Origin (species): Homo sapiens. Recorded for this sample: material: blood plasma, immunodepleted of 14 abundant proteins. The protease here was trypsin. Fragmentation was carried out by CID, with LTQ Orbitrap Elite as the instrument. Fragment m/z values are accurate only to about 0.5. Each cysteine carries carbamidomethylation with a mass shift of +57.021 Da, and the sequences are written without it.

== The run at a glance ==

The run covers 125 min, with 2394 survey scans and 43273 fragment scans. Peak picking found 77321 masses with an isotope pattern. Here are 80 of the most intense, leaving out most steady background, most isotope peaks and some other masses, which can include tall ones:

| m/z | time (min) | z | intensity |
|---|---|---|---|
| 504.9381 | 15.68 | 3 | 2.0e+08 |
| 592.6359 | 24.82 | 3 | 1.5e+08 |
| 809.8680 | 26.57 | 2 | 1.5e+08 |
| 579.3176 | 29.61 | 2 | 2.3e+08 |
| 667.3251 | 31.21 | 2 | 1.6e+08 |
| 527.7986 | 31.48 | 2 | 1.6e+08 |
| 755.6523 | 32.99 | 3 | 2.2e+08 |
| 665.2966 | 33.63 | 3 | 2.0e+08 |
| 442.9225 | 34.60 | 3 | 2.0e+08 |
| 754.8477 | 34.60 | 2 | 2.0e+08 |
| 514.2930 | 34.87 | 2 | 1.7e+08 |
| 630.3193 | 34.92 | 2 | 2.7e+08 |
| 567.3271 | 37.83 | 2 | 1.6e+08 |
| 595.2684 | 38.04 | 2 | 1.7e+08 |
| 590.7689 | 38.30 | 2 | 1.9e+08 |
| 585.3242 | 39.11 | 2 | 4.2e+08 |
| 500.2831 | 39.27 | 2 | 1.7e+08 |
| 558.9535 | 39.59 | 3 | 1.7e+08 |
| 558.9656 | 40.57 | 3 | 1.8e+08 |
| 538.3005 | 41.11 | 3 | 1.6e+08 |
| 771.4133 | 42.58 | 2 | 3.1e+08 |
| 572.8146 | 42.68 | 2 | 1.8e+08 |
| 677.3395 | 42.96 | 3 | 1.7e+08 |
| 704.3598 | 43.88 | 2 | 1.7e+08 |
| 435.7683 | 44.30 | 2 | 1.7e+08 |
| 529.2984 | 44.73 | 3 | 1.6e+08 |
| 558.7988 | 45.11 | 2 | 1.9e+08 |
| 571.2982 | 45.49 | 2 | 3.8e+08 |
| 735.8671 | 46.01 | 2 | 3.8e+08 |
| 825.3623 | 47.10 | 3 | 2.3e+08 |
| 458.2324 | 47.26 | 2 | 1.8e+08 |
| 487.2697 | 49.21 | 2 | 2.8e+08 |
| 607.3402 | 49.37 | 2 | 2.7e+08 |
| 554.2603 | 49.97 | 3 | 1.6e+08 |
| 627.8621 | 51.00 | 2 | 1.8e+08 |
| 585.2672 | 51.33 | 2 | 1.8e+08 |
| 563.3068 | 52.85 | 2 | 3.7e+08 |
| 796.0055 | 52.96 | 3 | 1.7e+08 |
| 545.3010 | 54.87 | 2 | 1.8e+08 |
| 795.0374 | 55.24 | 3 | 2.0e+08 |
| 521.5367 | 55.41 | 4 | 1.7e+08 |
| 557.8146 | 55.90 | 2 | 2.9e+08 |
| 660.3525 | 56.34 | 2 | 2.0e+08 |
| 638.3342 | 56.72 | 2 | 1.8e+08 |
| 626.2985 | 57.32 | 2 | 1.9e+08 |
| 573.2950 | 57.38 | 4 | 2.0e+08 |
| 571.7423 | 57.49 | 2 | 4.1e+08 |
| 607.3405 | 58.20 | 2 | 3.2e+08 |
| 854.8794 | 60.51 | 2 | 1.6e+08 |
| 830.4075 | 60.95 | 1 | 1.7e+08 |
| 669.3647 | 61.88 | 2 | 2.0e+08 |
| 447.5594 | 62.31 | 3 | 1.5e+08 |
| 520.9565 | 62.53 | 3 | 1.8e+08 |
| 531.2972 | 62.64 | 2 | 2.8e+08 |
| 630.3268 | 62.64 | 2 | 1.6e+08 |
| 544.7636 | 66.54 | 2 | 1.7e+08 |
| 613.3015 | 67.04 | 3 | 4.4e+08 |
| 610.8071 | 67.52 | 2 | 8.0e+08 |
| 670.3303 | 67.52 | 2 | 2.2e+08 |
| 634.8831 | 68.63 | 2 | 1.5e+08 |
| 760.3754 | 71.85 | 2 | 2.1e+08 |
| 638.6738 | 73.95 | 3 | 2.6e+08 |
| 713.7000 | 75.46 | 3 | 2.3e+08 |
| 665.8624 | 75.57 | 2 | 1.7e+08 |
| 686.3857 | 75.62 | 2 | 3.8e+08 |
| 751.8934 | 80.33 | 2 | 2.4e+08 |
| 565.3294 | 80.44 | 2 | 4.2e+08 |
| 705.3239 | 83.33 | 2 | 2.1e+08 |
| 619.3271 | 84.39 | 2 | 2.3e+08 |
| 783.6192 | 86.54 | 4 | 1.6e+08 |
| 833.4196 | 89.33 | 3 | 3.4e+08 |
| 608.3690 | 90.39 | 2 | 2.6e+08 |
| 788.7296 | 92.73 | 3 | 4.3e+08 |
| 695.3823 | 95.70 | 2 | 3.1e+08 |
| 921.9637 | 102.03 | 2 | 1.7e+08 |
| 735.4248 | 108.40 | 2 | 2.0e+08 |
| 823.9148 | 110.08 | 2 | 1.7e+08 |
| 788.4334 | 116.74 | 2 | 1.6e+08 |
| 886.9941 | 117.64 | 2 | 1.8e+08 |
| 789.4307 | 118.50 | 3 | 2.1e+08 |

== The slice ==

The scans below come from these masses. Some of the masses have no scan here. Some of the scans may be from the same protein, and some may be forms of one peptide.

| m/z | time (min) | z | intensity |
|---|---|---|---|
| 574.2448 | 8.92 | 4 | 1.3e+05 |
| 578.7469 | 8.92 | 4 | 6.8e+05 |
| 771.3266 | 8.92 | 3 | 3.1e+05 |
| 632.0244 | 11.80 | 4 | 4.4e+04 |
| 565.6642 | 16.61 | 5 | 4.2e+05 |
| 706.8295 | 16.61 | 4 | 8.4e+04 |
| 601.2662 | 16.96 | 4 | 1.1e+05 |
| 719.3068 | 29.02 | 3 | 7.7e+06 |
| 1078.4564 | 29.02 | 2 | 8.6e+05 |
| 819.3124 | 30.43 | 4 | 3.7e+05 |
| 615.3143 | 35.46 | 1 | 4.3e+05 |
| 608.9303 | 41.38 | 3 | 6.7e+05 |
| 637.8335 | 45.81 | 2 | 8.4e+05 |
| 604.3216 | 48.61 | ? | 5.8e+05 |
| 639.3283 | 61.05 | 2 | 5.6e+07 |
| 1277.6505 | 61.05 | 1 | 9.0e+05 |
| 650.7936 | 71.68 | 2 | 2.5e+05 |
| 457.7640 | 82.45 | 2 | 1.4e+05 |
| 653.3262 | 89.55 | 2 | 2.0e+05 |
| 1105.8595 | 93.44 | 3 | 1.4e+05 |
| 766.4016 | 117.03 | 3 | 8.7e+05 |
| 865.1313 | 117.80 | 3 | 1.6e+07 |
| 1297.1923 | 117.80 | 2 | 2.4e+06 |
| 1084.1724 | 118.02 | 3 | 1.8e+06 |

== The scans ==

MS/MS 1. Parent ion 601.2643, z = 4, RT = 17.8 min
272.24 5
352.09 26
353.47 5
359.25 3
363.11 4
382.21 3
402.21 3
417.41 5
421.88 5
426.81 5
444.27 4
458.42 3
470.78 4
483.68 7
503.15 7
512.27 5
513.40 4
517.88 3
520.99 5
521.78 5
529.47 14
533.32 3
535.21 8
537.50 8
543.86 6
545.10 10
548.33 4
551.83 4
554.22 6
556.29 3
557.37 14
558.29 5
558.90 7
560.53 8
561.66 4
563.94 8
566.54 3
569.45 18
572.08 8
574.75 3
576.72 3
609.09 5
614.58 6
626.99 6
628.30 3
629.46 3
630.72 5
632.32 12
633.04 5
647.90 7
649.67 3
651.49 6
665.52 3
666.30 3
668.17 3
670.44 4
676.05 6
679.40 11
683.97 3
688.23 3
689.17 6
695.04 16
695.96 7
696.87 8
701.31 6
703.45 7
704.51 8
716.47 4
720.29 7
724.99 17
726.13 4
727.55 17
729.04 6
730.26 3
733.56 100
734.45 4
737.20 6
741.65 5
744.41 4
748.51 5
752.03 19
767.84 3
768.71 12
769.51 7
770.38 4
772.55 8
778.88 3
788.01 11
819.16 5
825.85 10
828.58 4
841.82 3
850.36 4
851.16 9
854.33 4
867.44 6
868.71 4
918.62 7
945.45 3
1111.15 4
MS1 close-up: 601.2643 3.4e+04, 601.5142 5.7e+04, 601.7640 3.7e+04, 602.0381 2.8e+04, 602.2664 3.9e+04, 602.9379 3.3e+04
Matched peaks: {"y(6)": 703.45, "y(6)(2+)": 352.09, "y(11)(2+)": 632.32, "y(14)(2+) +GGA": 724.99, "y(15)(2+) +S": 768.71, "y(16)(2+) +D": 825.85, "y(21)(3+)": 733.56, "b(7)": 752.03, "b(8) +D": 867.44, "b(14)(2+)": 679.40, "y(20)(3+) or b(6)": 695.04}
Ranked matches:
- GM[+15.9949]DSCKGDSGGAFAVQDPN[+0.9840]DKTK - 0.85
- something unlisted - 0.15
Protein: Complement C1s subcomponent (C1S, P09871)

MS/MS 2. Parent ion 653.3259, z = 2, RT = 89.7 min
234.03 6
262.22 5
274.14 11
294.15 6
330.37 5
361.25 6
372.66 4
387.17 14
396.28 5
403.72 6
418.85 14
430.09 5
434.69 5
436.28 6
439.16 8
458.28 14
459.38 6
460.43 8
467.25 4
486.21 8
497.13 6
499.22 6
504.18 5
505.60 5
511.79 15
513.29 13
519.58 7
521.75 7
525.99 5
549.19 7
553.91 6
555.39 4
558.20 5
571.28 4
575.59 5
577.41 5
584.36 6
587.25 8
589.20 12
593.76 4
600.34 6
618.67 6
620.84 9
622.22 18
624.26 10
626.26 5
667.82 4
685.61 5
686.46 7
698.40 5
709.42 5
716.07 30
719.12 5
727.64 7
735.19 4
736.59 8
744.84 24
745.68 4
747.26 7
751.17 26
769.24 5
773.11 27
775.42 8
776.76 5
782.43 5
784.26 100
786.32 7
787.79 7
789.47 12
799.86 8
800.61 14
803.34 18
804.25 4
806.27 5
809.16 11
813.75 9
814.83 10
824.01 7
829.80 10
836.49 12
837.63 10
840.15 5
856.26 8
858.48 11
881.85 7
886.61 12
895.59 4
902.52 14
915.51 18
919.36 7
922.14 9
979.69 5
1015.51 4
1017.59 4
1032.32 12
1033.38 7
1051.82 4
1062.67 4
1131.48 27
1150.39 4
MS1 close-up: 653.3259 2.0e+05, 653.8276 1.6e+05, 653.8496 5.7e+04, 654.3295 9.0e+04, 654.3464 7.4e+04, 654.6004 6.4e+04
Matched peaks: {"y(2) +VR": 274.14, "y(3) +L": 387.17, "y(4) +A": 458.28, "y(5) +I": 571.28, "y(6) +D": 686.46, "y(7) +N": 800.61, "y(8) +D": 915.51, "b(6)": 735.19, "b(8) +IA": 919.36, "b(9) +L": 1032.32, "b(10) +V": 1131.48, "y(7)-18": 782.43, "y(4) iso1": 459.38, "b(9) iso1": 1033.38}
Ranked matches:
- [+27.9949]-TNFDNDIALVR - 0.40
- something unlisted - 0.60
Protein: Complement C1s subcomponent (C1S, P09871), if the peptide is right

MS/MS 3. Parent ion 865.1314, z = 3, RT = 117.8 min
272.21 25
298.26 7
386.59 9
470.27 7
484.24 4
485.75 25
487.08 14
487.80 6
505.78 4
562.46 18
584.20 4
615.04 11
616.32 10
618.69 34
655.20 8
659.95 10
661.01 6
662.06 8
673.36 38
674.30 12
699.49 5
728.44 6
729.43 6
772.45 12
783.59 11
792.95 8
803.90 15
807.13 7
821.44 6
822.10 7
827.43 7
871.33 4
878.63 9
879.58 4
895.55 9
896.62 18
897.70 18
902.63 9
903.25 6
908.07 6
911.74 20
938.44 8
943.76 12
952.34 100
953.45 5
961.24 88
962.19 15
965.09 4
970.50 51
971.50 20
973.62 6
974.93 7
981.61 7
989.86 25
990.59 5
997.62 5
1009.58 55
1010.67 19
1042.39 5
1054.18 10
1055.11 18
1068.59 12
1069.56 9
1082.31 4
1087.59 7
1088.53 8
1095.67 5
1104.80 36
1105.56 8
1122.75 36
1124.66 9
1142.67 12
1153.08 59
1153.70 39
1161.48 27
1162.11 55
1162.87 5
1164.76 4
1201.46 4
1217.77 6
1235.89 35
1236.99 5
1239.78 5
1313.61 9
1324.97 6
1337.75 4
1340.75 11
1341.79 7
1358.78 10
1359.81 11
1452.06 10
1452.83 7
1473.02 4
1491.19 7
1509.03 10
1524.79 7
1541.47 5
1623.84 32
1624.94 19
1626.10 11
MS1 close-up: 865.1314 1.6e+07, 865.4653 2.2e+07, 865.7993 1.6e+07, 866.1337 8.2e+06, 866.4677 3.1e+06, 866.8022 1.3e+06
Matched peaks: {"y(2) +PR": 272.21, "y(5) +ETN": 616.32, "y(6) +G": 673.36, "y(7) +V": 772.45, "y(9) +PT": 970.50, "y(9)(2+)": 485.75, "y(11) +GD": 1142.67, "y(13) +TD": 1358.78, "y(15)(2+) +LL": 792.95, "b(5)": 484.24, "b(8) +VSL": 783.59, "b(9) +I": 896.62, "b(10) +I": 1009.58, "b(11) +L": 1122.75, "b(12) +L": 1235.89, "b(12)(2+)": 618.69, "b(15) +TDG": 1509.03, "b(16) +D": 1623.84, "b(18)(2+) +PT": 911.74, "b(19)(2+) +V": 961.24, "b(20)(2+) +G": 989.86, "b(21)(2+) +E": 1054.18, "b(22)(2+) +T": 1104.80, "b(23)(2+) +N": 1162.11, "y(4)-17": 470.27, "y(10)-17": 1068.59, "y(11)-18": 1124.66, "b(12)-18": 1217.77, "b(13)-18(2+)": 659.95, "b(18)-18(2+)": 902.63, "b(19)-18(2+)": 952.34, "b(22)-18(2+)": 1095.67, "y(6) iso1": 674.30, "y(9) iso1": 971.50, "b(10) iso1": 1010.67, "y(10)-17 iso1": 1069.56, "b(12) iso1": 1236.99, "b(16) iso1": 1624.94}
Ranked matches:
- LPEGSVSLIILLTDGDPTVGETNPR - 0.99
Protein: Inter-alpha-trypsin inhibitor heavy chain H4 (ITIH4, Q14624)

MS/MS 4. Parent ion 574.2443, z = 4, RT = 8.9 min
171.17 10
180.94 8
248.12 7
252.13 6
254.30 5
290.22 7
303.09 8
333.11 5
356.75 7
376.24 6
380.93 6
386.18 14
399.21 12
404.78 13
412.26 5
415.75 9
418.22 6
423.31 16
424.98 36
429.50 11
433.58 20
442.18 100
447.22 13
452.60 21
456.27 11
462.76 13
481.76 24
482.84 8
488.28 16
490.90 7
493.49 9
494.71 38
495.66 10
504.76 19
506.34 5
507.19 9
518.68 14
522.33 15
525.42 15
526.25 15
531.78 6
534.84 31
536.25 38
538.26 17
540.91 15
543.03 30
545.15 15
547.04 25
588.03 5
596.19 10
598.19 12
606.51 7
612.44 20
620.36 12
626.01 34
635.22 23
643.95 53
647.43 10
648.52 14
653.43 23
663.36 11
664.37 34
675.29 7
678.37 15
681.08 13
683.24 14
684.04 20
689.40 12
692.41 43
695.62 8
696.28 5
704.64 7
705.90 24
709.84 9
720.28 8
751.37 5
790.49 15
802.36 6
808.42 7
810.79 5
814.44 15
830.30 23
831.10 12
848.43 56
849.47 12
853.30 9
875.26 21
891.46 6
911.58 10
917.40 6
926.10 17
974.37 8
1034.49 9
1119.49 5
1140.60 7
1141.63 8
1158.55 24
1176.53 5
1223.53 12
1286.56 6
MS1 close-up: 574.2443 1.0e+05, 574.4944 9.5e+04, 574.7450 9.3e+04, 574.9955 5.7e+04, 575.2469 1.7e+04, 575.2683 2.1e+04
Matched peaks: no assignments
Ranked matches: none found

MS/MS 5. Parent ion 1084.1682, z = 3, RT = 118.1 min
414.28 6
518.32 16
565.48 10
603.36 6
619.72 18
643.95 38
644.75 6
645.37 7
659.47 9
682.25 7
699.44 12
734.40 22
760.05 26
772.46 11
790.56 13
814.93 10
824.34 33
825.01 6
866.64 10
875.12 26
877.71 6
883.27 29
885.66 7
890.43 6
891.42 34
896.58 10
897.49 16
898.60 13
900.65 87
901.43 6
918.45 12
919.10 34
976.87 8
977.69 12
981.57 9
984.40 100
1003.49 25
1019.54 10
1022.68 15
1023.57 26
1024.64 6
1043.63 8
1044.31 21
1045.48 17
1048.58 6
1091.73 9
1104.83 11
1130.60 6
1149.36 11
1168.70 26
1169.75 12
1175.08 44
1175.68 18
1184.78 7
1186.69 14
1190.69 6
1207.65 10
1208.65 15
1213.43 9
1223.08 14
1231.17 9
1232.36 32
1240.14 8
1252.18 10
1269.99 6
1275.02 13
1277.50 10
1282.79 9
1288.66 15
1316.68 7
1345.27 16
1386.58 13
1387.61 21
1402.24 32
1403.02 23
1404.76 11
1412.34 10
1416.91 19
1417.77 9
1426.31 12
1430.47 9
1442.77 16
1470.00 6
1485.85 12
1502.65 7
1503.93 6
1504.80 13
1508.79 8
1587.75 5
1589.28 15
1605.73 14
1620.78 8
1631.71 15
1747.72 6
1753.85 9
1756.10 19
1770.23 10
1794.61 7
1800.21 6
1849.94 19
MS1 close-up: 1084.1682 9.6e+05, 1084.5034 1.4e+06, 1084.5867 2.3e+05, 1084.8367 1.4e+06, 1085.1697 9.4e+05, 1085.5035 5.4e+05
Matched peaks: {"y(6)": 734.40, "y(7) +Y": 897.49, "y(13)(2+)": 824.34, "y(14) +T": 1747.72, "y(21)(2+)": 1231.17, "b(8)": 790.56, "b(11) +LGM": 1091.73, "b(14) +DPL": 1416.91, "b(15) +S": 1503.93, "b(24)(2+)": 1316.68, "b(7)-18": 659.47, "b(8)-18": 772.46, "b(9)-18": 885.66, "b(15)-18": 1485.85, "b(22)-18(2+)": 1168.70, "b(14) iso1": 1417.77}
Ranked matches:
- TAGYGINILGMDPLSTPFDNEFYN[+0.9840]GLCNR - 0.85
- something unlisted - 0.15
Protein: Complement component C9 (C9, P02748)

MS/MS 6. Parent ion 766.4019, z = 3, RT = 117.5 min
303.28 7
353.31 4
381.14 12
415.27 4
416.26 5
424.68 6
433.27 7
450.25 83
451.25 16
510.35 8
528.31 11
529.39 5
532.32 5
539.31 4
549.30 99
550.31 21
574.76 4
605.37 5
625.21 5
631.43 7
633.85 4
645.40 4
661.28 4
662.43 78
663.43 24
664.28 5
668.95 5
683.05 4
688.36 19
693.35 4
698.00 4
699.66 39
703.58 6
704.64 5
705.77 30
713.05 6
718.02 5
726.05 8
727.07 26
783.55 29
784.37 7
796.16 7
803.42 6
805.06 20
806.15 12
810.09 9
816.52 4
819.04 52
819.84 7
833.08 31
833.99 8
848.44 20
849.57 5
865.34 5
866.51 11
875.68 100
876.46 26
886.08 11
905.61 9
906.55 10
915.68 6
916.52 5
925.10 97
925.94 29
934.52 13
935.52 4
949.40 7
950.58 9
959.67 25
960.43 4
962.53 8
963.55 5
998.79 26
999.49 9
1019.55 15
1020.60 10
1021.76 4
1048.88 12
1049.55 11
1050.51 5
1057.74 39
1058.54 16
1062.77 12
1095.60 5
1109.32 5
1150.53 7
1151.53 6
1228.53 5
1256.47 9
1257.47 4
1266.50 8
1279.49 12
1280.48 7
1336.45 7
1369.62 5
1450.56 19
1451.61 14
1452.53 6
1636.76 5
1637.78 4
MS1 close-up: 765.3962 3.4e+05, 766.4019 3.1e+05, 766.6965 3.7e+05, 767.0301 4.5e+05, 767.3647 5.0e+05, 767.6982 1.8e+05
Matched peaks: {"y(6)": 631.43, "y(8)(2+) +AQ[+0.9840]": 416.26, "y(9) +K": 959.67, "y(12) +IPP": 1266.50, "y(12)(2+)": 633.85, "y(14)(2+) +DA": 727.07, "y(16)(2+) +EN": 848.44, "y(17)(2+) +N": 905.61, "b(17)(2+)": 934.52}
Ranked matches:
- FVLKNENDAIPPKAQ[+0.9840]SNGPEK - 0.50
- FVLKNENDAIPPKAQSN[+0.9840]GPEK - 0.40
Too few site-determining ions to place the modification firmly.
Protein: Isoform 1 of Afadin (AFDN, P55196-2) (or a close relative)

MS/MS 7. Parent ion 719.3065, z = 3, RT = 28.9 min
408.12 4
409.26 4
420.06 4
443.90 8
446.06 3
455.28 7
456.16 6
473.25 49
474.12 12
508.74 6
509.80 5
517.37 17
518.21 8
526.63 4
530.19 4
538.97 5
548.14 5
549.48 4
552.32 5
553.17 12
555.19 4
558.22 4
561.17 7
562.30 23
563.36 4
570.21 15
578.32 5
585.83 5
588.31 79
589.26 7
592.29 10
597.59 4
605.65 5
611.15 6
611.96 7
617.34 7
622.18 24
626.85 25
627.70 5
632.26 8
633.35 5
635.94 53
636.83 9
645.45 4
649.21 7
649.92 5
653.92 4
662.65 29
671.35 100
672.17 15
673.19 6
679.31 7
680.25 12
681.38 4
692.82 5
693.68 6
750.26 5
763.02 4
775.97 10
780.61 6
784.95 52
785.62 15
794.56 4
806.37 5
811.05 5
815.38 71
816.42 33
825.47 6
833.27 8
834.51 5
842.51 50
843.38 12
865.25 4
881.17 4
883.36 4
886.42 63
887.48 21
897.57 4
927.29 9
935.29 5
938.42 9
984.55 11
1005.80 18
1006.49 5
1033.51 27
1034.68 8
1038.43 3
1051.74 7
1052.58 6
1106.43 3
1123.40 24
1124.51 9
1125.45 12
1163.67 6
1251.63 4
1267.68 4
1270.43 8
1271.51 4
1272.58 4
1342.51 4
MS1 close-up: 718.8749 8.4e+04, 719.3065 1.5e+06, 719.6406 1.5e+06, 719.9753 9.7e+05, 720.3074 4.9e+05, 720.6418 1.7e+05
Matched peaks: {"y(4)": 473.25, "y(5) +D": 588.31, "y(7) +VQ": 815.38, "y(8) +A": 886.42, "y(9) +F": 1033.51, "y(9)(2+)": 517.37, "y(17)(2+)": 883.36, "y(18)(2+) +S": 927.29, "y(19)(2+) +D": 984.55, "b(6)": 679.31, "b(9) +GDS": 938.42, "b(12) +GGA": 1123.40, "b(12)(2+)": 562.30, "b(13) +F": 1270.43, "b(13)(2+)": 635.94, "b(14)(2+) +A": 671.35, "b(16)(2+) +VQ": 784.95, "b(17)(2+) +D": 842.51, "b(20)(2+) +PND": 1005.80, "y(5)-18": 570.21, "b(8)-18": 833.27, "b(13)-18(2+)": 626.85, "b(16)-18(2+)": 775.97, "b(12)-18(2+) or y(10)(2+)": 553.17, "y(4) iso1": 474.12, "y(5) iso1": 589.26, "y(7) iso1": 816.42, "y(8) iso1": 887.48, "y(9) iso1": 1034.68, "b(12) iso1": 1124.51, "b(13) iso1": 1271.51}
Ranked matches:
- GMDSCKGDSGGAFAVQDPNDK - 0.99
Protein: Complement C1s subcomponent (C1S, P09871)

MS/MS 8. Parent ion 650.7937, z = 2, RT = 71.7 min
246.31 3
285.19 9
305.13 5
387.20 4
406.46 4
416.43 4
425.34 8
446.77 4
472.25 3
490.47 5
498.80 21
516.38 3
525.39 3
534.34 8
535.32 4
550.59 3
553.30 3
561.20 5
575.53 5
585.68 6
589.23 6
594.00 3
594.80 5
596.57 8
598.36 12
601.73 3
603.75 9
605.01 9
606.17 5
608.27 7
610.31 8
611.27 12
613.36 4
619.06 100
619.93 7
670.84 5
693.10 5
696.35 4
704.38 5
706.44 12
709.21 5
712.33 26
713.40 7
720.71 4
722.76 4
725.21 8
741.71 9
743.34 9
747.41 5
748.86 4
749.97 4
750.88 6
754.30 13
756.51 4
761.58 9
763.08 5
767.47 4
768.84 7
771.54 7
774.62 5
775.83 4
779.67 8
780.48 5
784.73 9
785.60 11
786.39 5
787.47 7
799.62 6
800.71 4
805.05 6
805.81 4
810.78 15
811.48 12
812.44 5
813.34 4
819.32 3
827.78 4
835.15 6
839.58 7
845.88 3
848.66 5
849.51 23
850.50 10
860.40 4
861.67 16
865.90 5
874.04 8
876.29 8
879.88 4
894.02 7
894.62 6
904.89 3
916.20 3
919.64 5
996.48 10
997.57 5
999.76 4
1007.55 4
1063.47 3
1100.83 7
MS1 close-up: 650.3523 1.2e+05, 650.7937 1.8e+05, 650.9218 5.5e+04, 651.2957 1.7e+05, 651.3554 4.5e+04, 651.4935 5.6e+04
Matched peaks: {"y(4)": 598.36, "y(5) +N": 712.33, "y(6) +H": 849.51, "y(6)(2+)": 425.34, "y(7) +F": 996.48, "y(7)(2+)": 498.80, "b(6)": 850.50, "y(5) iso1": 713.40}
Ranked matches:
- [+27.9949]-YIFHNFM[+15.9949]ER - 0.35
- something unlisted - 0.65
Protein: Inter-alpha-trypsin inhibitor heavy chain H4 (ITIH4, Q14624), if the peptide is right

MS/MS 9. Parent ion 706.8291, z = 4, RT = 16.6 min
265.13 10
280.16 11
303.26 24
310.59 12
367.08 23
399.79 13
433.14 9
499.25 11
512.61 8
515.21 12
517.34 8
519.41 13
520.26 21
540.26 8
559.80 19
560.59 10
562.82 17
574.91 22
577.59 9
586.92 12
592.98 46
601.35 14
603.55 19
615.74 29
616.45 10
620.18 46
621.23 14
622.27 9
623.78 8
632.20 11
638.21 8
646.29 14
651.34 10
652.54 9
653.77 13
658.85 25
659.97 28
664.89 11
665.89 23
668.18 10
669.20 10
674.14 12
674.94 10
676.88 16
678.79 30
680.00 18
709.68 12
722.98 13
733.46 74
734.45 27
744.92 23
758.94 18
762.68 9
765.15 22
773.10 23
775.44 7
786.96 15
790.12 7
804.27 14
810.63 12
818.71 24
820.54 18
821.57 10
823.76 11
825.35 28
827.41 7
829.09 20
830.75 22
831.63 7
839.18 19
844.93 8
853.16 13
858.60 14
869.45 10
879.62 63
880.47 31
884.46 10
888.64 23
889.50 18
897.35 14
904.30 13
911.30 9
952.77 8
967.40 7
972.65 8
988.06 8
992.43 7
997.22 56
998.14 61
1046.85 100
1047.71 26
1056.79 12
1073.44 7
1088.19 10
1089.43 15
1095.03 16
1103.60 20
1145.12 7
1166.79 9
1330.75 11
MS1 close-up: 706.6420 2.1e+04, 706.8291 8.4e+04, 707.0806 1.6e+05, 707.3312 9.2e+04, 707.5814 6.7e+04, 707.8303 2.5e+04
Matched peaks: {"y(2) +KR": 303.26, "y(4) +SE": 519.41, "y(5) +T": 620.18, "y(6) +L": 733.46, "y(13)(2+)": 762.68, "y(15)(2+) +PH": 879.62, "y(18)(2+) +QCV": 1073.44, "b(11)(2+)": 651.34, "b(13)(2+) +DQ": 773.10, "b(14)(2+) +C": 853.16, "b(15)(2+) +A": 888.64, "b(15)(3+)": 592.98, "b(17)(2+) +CG": 997.22, "b(18)(2+) +V": 1046.85, "b(17)-18(2+)": 988.06, "y(5) iso1": 621.23, "y(6) iso1": 734.45}
Ranked matches:
- LGEDHKQCVPHDQCACGVLTSEKR - 0.99
Protein: Vitamin K-dependent protein Z (PROZ, P22891)

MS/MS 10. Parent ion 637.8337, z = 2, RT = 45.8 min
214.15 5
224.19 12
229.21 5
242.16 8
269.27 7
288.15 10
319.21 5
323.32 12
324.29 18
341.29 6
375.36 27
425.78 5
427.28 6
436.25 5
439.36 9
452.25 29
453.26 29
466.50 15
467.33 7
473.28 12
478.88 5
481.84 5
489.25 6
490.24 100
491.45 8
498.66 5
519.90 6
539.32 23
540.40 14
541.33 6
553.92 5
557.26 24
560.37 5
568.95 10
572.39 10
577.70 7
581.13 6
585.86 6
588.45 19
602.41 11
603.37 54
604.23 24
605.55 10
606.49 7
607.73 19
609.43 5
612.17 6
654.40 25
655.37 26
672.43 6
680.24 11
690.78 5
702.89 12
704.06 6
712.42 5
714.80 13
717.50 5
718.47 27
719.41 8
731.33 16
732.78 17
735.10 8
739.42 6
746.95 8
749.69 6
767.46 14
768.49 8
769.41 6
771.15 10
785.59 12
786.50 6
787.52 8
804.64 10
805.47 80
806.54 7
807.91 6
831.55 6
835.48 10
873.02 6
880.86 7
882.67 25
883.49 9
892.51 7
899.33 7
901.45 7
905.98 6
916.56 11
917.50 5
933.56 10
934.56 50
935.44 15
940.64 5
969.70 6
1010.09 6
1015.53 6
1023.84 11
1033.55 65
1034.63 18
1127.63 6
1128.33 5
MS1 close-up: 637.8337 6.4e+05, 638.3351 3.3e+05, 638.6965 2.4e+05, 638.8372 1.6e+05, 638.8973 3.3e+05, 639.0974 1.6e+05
Matched peaks: {"y(2) +LR": 288.15, "y(3) +S": 375.36, "y(4) +N[+0.9840]": 490.24, "y(5) +I": 603.37, "y(6) +D": 718.47, "y(7) +S": 805.47, "y(8) +E": 934.56, "y(9) +V": 1033.55, "b(2) +QL": 242.16, "b(3) +V": 341.29, "b(5) +ES": 557.26, "b(6) +D": 672.43, "b(7) +I": 785.59, "y(4)-17": 473.28, "y(7)-18": 787.52, "y(8)-18": 916.56, "y(9)-18": 1015.53, "b(2)-18": 224.19, "b(3)-18": 323.32, "b(3)-17": 324.29, "b(4)-18": 452.25, "b(4)-17": 453.26, "b(5)-18": 539.32, "b(6)-18": 654.40, "b(6)-17": 655.37, "b(7)-18": 767.46, "a(2)": 214.15, "y(5) iso1": 604.23, "y(6) iso1": 719.41, "b(7)-18 iso1": 768.49, "b(7) iso1": 786.50, "y(7) iso1": 806.54, "y(8) iso1": 935.44, "y(9) iso1": 1034.63}
Ranked matches:
- QLVESDIN[+0.9840]SLR - 0.90
Protein: Keratin, type I cuticular Ha3-II (KRT33B, Q14525) (or a close relative), a common contaminant

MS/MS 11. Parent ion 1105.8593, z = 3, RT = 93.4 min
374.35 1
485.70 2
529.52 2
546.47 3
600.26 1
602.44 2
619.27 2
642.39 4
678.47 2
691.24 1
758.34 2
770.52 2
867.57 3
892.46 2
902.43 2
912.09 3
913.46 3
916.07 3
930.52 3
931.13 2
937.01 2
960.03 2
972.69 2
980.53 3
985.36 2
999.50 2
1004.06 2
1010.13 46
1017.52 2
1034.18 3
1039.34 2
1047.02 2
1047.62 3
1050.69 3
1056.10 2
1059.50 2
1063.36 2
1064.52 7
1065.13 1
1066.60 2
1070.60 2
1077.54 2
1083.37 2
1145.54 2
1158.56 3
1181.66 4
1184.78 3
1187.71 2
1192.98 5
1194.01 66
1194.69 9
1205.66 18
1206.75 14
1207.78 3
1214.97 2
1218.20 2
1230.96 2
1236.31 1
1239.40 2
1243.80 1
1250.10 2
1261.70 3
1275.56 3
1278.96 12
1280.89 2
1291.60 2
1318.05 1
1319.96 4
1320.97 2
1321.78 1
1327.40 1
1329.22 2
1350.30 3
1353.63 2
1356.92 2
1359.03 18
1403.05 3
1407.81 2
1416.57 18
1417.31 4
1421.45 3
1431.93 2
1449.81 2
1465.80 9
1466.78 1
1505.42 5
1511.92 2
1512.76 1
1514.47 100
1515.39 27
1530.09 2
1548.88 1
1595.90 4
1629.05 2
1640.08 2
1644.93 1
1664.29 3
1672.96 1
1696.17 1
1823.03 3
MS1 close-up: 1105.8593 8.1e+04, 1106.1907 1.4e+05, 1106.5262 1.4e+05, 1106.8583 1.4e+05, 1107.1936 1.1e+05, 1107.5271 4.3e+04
Matched peaks: {"y(6)": 678.47, "y(11)": 1205.66, "y(13) +ED": 1449.81, "y(16)(2+) +GKV": 867.57, "y(17)(2+) +N[-17.0265]": 916.07, "y(18)(2+) +E": 980.53, "y(22)(2+)": 1194.01, "y(24)(2+) +GI": 1278.96, "y(25)(2+) +C": 1359.03, "y(26)(2+) +D": 1416.57, "y(27)(2+) +V": 1465.80, "y(28)(2+) +P": 1514.47, "y(28)(3+)": 1010.13, "b(8)": 930.52, "y(11)-18": 1187.71, "b(8)-17": 913.46, "a(9)": 999.50, "y(11) iso1": 1206.75}
Ranked matches:
- CQPVDCGIPESIEN[-17.0265]GKVEDPESTLFGSVIR - 0.75
- something unlisted - 0.25
Protein: Complement C1s subcomponent (C1S, P09871), if the peptide is right

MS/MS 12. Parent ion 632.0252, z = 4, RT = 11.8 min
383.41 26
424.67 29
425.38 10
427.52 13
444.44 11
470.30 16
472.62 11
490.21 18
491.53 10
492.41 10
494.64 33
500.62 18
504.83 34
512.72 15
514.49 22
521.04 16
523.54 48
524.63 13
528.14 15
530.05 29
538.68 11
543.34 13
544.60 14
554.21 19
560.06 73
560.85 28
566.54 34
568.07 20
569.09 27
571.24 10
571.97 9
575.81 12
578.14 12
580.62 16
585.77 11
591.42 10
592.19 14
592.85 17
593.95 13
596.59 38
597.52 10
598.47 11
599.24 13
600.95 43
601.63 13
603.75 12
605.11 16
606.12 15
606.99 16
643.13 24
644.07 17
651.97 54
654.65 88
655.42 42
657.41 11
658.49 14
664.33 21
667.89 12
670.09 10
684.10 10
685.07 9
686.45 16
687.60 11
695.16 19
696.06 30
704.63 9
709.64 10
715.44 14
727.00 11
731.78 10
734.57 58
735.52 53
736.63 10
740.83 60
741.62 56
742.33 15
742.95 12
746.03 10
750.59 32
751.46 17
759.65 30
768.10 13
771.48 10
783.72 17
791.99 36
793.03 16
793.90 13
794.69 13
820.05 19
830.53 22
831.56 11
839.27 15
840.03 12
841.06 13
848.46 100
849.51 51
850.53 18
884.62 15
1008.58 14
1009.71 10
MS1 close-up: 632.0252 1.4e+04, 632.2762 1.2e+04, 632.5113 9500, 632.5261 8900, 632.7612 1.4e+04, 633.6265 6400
Matched peaks: {"y(5)": 664.33, "y(7) +PS": 848.46, "y(8)(2+) +C": 504.83, "y(12)(2+)": 740.83, "y(14)(2+) +GT": 820.05, "y(15)(2+) +E": 884.62, "b(9)(2+)": 523.54, "b(10)(2+) +P": 571.97, "b(11)(2+) +C": 651.97, "b(13)(2+) +SQ": 759.65, "b(14)(3+) +C": 560.06, "y(7) iso1": 849.51}
Ranked matches:
- [+27.9949]-GKRPYQEGTPCSQCPSGYHCK - 0.60
- something unlisted - 0.40
Protein: Peptidase inhibitor 16 (PI16, Q6UXB8), if the peptide is right

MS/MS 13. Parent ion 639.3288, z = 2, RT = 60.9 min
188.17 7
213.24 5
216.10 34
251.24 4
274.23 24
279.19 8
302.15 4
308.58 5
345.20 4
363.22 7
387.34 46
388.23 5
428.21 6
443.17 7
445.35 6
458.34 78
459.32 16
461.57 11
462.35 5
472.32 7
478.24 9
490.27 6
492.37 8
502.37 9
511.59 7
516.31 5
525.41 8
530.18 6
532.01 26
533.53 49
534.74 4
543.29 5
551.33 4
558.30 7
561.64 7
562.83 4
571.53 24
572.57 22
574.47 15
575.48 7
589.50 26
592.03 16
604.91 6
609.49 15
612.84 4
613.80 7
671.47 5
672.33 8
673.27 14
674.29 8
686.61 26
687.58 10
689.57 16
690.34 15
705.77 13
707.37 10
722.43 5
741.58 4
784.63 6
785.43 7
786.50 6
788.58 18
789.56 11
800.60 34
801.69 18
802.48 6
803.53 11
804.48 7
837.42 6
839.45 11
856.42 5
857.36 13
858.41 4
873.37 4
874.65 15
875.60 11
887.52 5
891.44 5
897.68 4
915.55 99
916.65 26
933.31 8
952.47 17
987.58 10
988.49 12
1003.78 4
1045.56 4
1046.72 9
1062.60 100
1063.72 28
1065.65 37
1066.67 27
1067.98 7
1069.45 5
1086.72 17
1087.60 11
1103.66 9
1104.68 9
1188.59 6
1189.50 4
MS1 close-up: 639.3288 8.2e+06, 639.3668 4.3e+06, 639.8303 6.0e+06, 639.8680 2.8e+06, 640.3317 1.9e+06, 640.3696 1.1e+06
Matched peaks: {"y(2) +VR": 274.23, "y(3) +L": 387.34, "y(4) +A": 458.34, "y(5) +I": 571.53, "y(6) +D": 686.61, "y(7) +N": 800.60, "y(8) +D": 915.55, "y(9) +F": 1062.60, "y(9)(2+)": 532.01, "b(2) +TN": 216.10, "b(3) +F": 363.22, "b(4) +D": 478.24, "b(6) +ND": 707.37, "b(8) +IA": 891.44, "b(10) +LV": 1103.66, "y(9)-17": 1045.56, "b(3)-18": 345.20, "b(8)-18": 873.37, "b(9)-17": 987.58, "a(2)": 188.17, "y(3) iso1": 388.23, "y(4) iso1": 459.32, "y(6) iso1": 687.58, "y(7) iso1": 801.69, "y(8) iso1": 916.65, "y(9) iso1": 1063.72}
Ranked matches:
- TNFDNDIALVR - 0.99
Protein: Complement C1s subcomponent (C1S, P09871)

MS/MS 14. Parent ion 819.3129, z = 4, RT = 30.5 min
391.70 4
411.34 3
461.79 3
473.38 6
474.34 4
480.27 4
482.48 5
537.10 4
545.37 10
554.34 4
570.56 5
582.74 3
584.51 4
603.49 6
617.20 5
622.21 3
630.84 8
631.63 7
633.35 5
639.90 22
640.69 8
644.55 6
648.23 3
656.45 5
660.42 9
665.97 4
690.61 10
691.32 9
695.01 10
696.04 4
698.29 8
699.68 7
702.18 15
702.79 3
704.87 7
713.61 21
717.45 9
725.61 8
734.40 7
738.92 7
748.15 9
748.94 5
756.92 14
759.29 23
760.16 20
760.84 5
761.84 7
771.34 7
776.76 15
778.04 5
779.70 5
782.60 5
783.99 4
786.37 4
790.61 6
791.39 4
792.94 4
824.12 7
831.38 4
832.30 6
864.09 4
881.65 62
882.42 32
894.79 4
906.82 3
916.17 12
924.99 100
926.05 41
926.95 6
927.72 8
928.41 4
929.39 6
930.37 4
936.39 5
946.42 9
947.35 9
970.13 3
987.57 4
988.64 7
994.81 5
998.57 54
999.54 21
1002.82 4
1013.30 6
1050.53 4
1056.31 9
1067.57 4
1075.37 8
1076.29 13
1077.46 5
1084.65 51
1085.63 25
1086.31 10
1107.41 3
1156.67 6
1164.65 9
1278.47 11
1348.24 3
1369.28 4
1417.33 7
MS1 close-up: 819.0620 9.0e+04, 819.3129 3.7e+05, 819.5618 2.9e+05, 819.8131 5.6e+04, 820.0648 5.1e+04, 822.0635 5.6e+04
Matched peaks: {"y(6)": 782.60, "y(8) +SE": 998.57, "y(11)(2+) +DCE": 702.18, "y(12)(2+) +D": 759.29, "y(14)(2+) +DE": 881.65, "y(15)(2+) +S": 924.99, "y(17)(2+) +DF": 1056.31, "y(18)(2+) +G": 1084.65, "y(19)(2+) +C": 1164.65, "y(19)(3+)": 776.76, "b(4)": 545.37, "b(6) +GD": 717.45, "b(7) +N": 831.38, "b(8) +D": 946.42, "b(11) +CGD": 1278.47, "b(11)(2+)": 639.90, "b(12)(2+) +F": 713.61, "b(13)(2+) +S": 756.92, "b(13)-18(2+)": 748.15, "y(8) iso1": 999.54}
Ranked matches:
- LRCN[+0.9840]GDNDCGDFSDEDDCESEPRPPCR selected as M+1 - 0.85
- LRCNGDN[+0.9840]DCGDFSDEDDCESEPRPPCR selected as M+1 - 0.05
Protein: Complement component C9 (C9, P02748)

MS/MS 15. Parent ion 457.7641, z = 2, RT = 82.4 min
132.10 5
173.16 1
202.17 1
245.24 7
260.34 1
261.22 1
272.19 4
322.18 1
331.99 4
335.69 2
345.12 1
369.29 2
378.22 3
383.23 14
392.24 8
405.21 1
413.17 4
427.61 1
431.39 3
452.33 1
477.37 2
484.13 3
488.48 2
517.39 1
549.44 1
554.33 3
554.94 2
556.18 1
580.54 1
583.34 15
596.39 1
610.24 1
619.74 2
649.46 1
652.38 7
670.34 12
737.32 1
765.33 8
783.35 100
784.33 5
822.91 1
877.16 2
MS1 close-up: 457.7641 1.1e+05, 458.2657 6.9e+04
Matched peaks: {"y(1) +I": 132.10, "y(2) +L": 245.24, "y(3) +S": 331.99, "y(4) +V": 431.39, "b(5)": 484.13, "b(6) +V": 583.34, "b(7) +S": 670.34, "b(8) +L": 783.35, "y(4)-18": 413.17, "b(7)-18": 652.38, "b(8)-18": 765.33, "b(8) iso1": 784.33}
Ranked matches:
- LPEGSVSLI - 0.99
Protein: Inter-alpha-trypsin inhibitor heavy chain H4 (ITIH4, Q14624)

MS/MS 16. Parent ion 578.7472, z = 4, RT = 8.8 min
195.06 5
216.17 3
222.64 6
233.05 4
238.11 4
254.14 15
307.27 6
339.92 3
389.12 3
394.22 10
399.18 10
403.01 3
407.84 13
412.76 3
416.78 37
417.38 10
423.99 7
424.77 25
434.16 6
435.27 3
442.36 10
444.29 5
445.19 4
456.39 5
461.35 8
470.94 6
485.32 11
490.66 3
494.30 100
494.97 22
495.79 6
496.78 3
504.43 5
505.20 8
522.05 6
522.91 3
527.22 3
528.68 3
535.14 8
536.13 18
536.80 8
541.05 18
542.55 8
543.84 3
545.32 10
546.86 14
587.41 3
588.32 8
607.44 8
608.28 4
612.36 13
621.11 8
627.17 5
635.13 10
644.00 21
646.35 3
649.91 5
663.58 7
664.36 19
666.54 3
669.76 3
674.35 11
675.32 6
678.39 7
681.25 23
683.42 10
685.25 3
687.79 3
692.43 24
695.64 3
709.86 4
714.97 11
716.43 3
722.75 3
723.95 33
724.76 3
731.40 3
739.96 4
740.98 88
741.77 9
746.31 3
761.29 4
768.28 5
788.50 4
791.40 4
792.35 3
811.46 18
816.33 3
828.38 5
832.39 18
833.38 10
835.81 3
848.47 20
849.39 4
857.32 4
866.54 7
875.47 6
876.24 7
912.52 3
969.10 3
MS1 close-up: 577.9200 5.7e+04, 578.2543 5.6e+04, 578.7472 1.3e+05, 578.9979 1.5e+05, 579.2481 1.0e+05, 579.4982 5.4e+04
Matched peaks: {"y(3) +HCK": 444.29, "y(5) +GY": 664.36, "y(7) +PS": 848.47, "y(7)(2+)": 424.77, "y(10)(2+) +SQC": 612.36, "y(11)(2+) +C": 692.43, "y(12)(2+) +P": 740.98, "y(12)(3+)": 494.30, "b(2) +RP": 254.14, "b(4) +YQ": 545.32, "b(5) +E": 674.35, "b(6) +G": 731.40, "b(7) +T": 832.39, "b(7)(2+)": 416.78, "y(11)-18(2+)": 683.42, "b(3)-18": 399.18, "b(11)-18(2+)": 644.00, "b(12)-18(2+)": 723.95, "b(5) iso1": 675.32, "b(7) iso1": 833.38, "y(7) iso1": 849.39}
Ranked matches:
- RPYQEGTPCSQCPSGYHCK - 0.99
Protein: Peptidase inhibitor 16 (PI16, Q6UXB8)

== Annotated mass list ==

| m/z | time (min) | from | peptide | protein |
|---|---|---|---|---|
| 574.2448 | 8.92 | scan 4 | unassigned | - |
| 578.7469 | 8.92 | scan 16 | RPYQEGTPCSQCPSGYHCK | PI16 |
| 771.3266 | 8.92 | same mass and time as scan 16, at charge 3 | RPYQEGTPCSQCPSGYHCK | PI16 |
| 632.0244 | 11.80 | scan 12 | [+27.9949]-GKRPYQEGTPCSQCPSGYHCK (uncertain) | PI16, if the peptide is right |
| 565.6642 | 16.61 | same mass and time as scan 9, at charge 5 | LGEDHKQCVPHDQCACGVLTSEKR | PROZ |
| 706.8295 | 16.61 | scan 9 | LGEDHKQCVPHDQCACGVLTSEKR | PROZ |
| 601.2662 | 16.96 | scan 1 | GM[+15.9949]DSCKGDSGGAFAVQDPN[+0.9840]DKTK | C1S |
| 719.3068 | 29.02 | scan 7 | GMDSCKGDSGGAFAVQDPNDK | C1S |
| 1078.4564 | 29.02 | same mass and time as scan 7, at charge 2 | GMDSCKGDSGGAFAVQDPNDK | C1S |
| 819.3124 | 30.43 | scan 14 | LRCN[+0.9840]GDNDCGDFSDEDDCESEPRPPCR selected as M+1 | C9 |
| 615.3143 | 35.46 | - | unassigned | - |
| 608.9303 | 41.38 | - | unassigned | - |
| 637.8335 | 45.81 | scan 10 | QLVESDIN[+0.9840]SLR | KRT33B (or a close relative), a contaminant |
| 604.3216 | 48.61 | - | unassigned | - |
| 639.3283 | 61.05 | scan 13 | TNFDNDIALVR | C1S |
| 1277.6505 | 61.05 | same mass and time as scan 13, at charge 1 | TNFDNDIALVR | C1S |
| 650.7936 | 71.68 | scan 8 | [+27.9949]-YIFHNFM[+15.9949]ER (only a guess) | ITIH4, if the peptide is right |
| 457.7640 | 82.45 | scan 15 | LPEGSVSLI | ITIH4 |
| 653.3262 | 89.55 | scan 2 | [+27.9949]-TNFDNDIALVR (only a guess) | C1S, if the peptide is right |
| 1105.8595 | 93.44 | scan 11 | CQPVDCGIPESIEN[-17.0265]GKVEDPESTLFGSVIR (uncertain) | C1S, if the peptide is right |
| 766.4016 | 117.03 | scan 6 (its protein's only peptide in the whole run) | FVLKNENDAIPPKAQ[+0.9840]SNGPEK (site uncertain) | AFDN (or a close relative) (rests on one peptide) |
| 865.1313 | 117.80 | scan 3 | LPEGSVSLIILLTDGDPTVGETNPR | ITIH4 |
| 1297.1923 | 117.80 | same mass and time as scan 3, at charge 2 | LPEGSVSLIILLTDGDPTVGETNPR | ITIH4 |
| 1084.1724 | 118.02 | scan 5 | TAGYGINILGMDPLSTPFDNEFYN[+0.9840]GLCNR | C9 |

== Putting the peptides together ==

- Scans 1, 7 and 13: 3 peptides of Complement C1s subcomponent (C1S, P09871). These scans cover residues 524-534 and 624-646 of its 688 residues. Scans 2 and 11 may belong here too.
- Scans 3 and 15: 2 peptides of Inter-alpha-trypsin inhibitor heavy chain H4 (ITIH4, Q14624). These scans cover residues 372-396 of its 930 residues. Scan 8 may belong here too.
- Scans 5 and 14: 2 peptides of Complement component C9 (C9, P02748). These scans cover residues 117-143 and 155-183 of its 559 residues.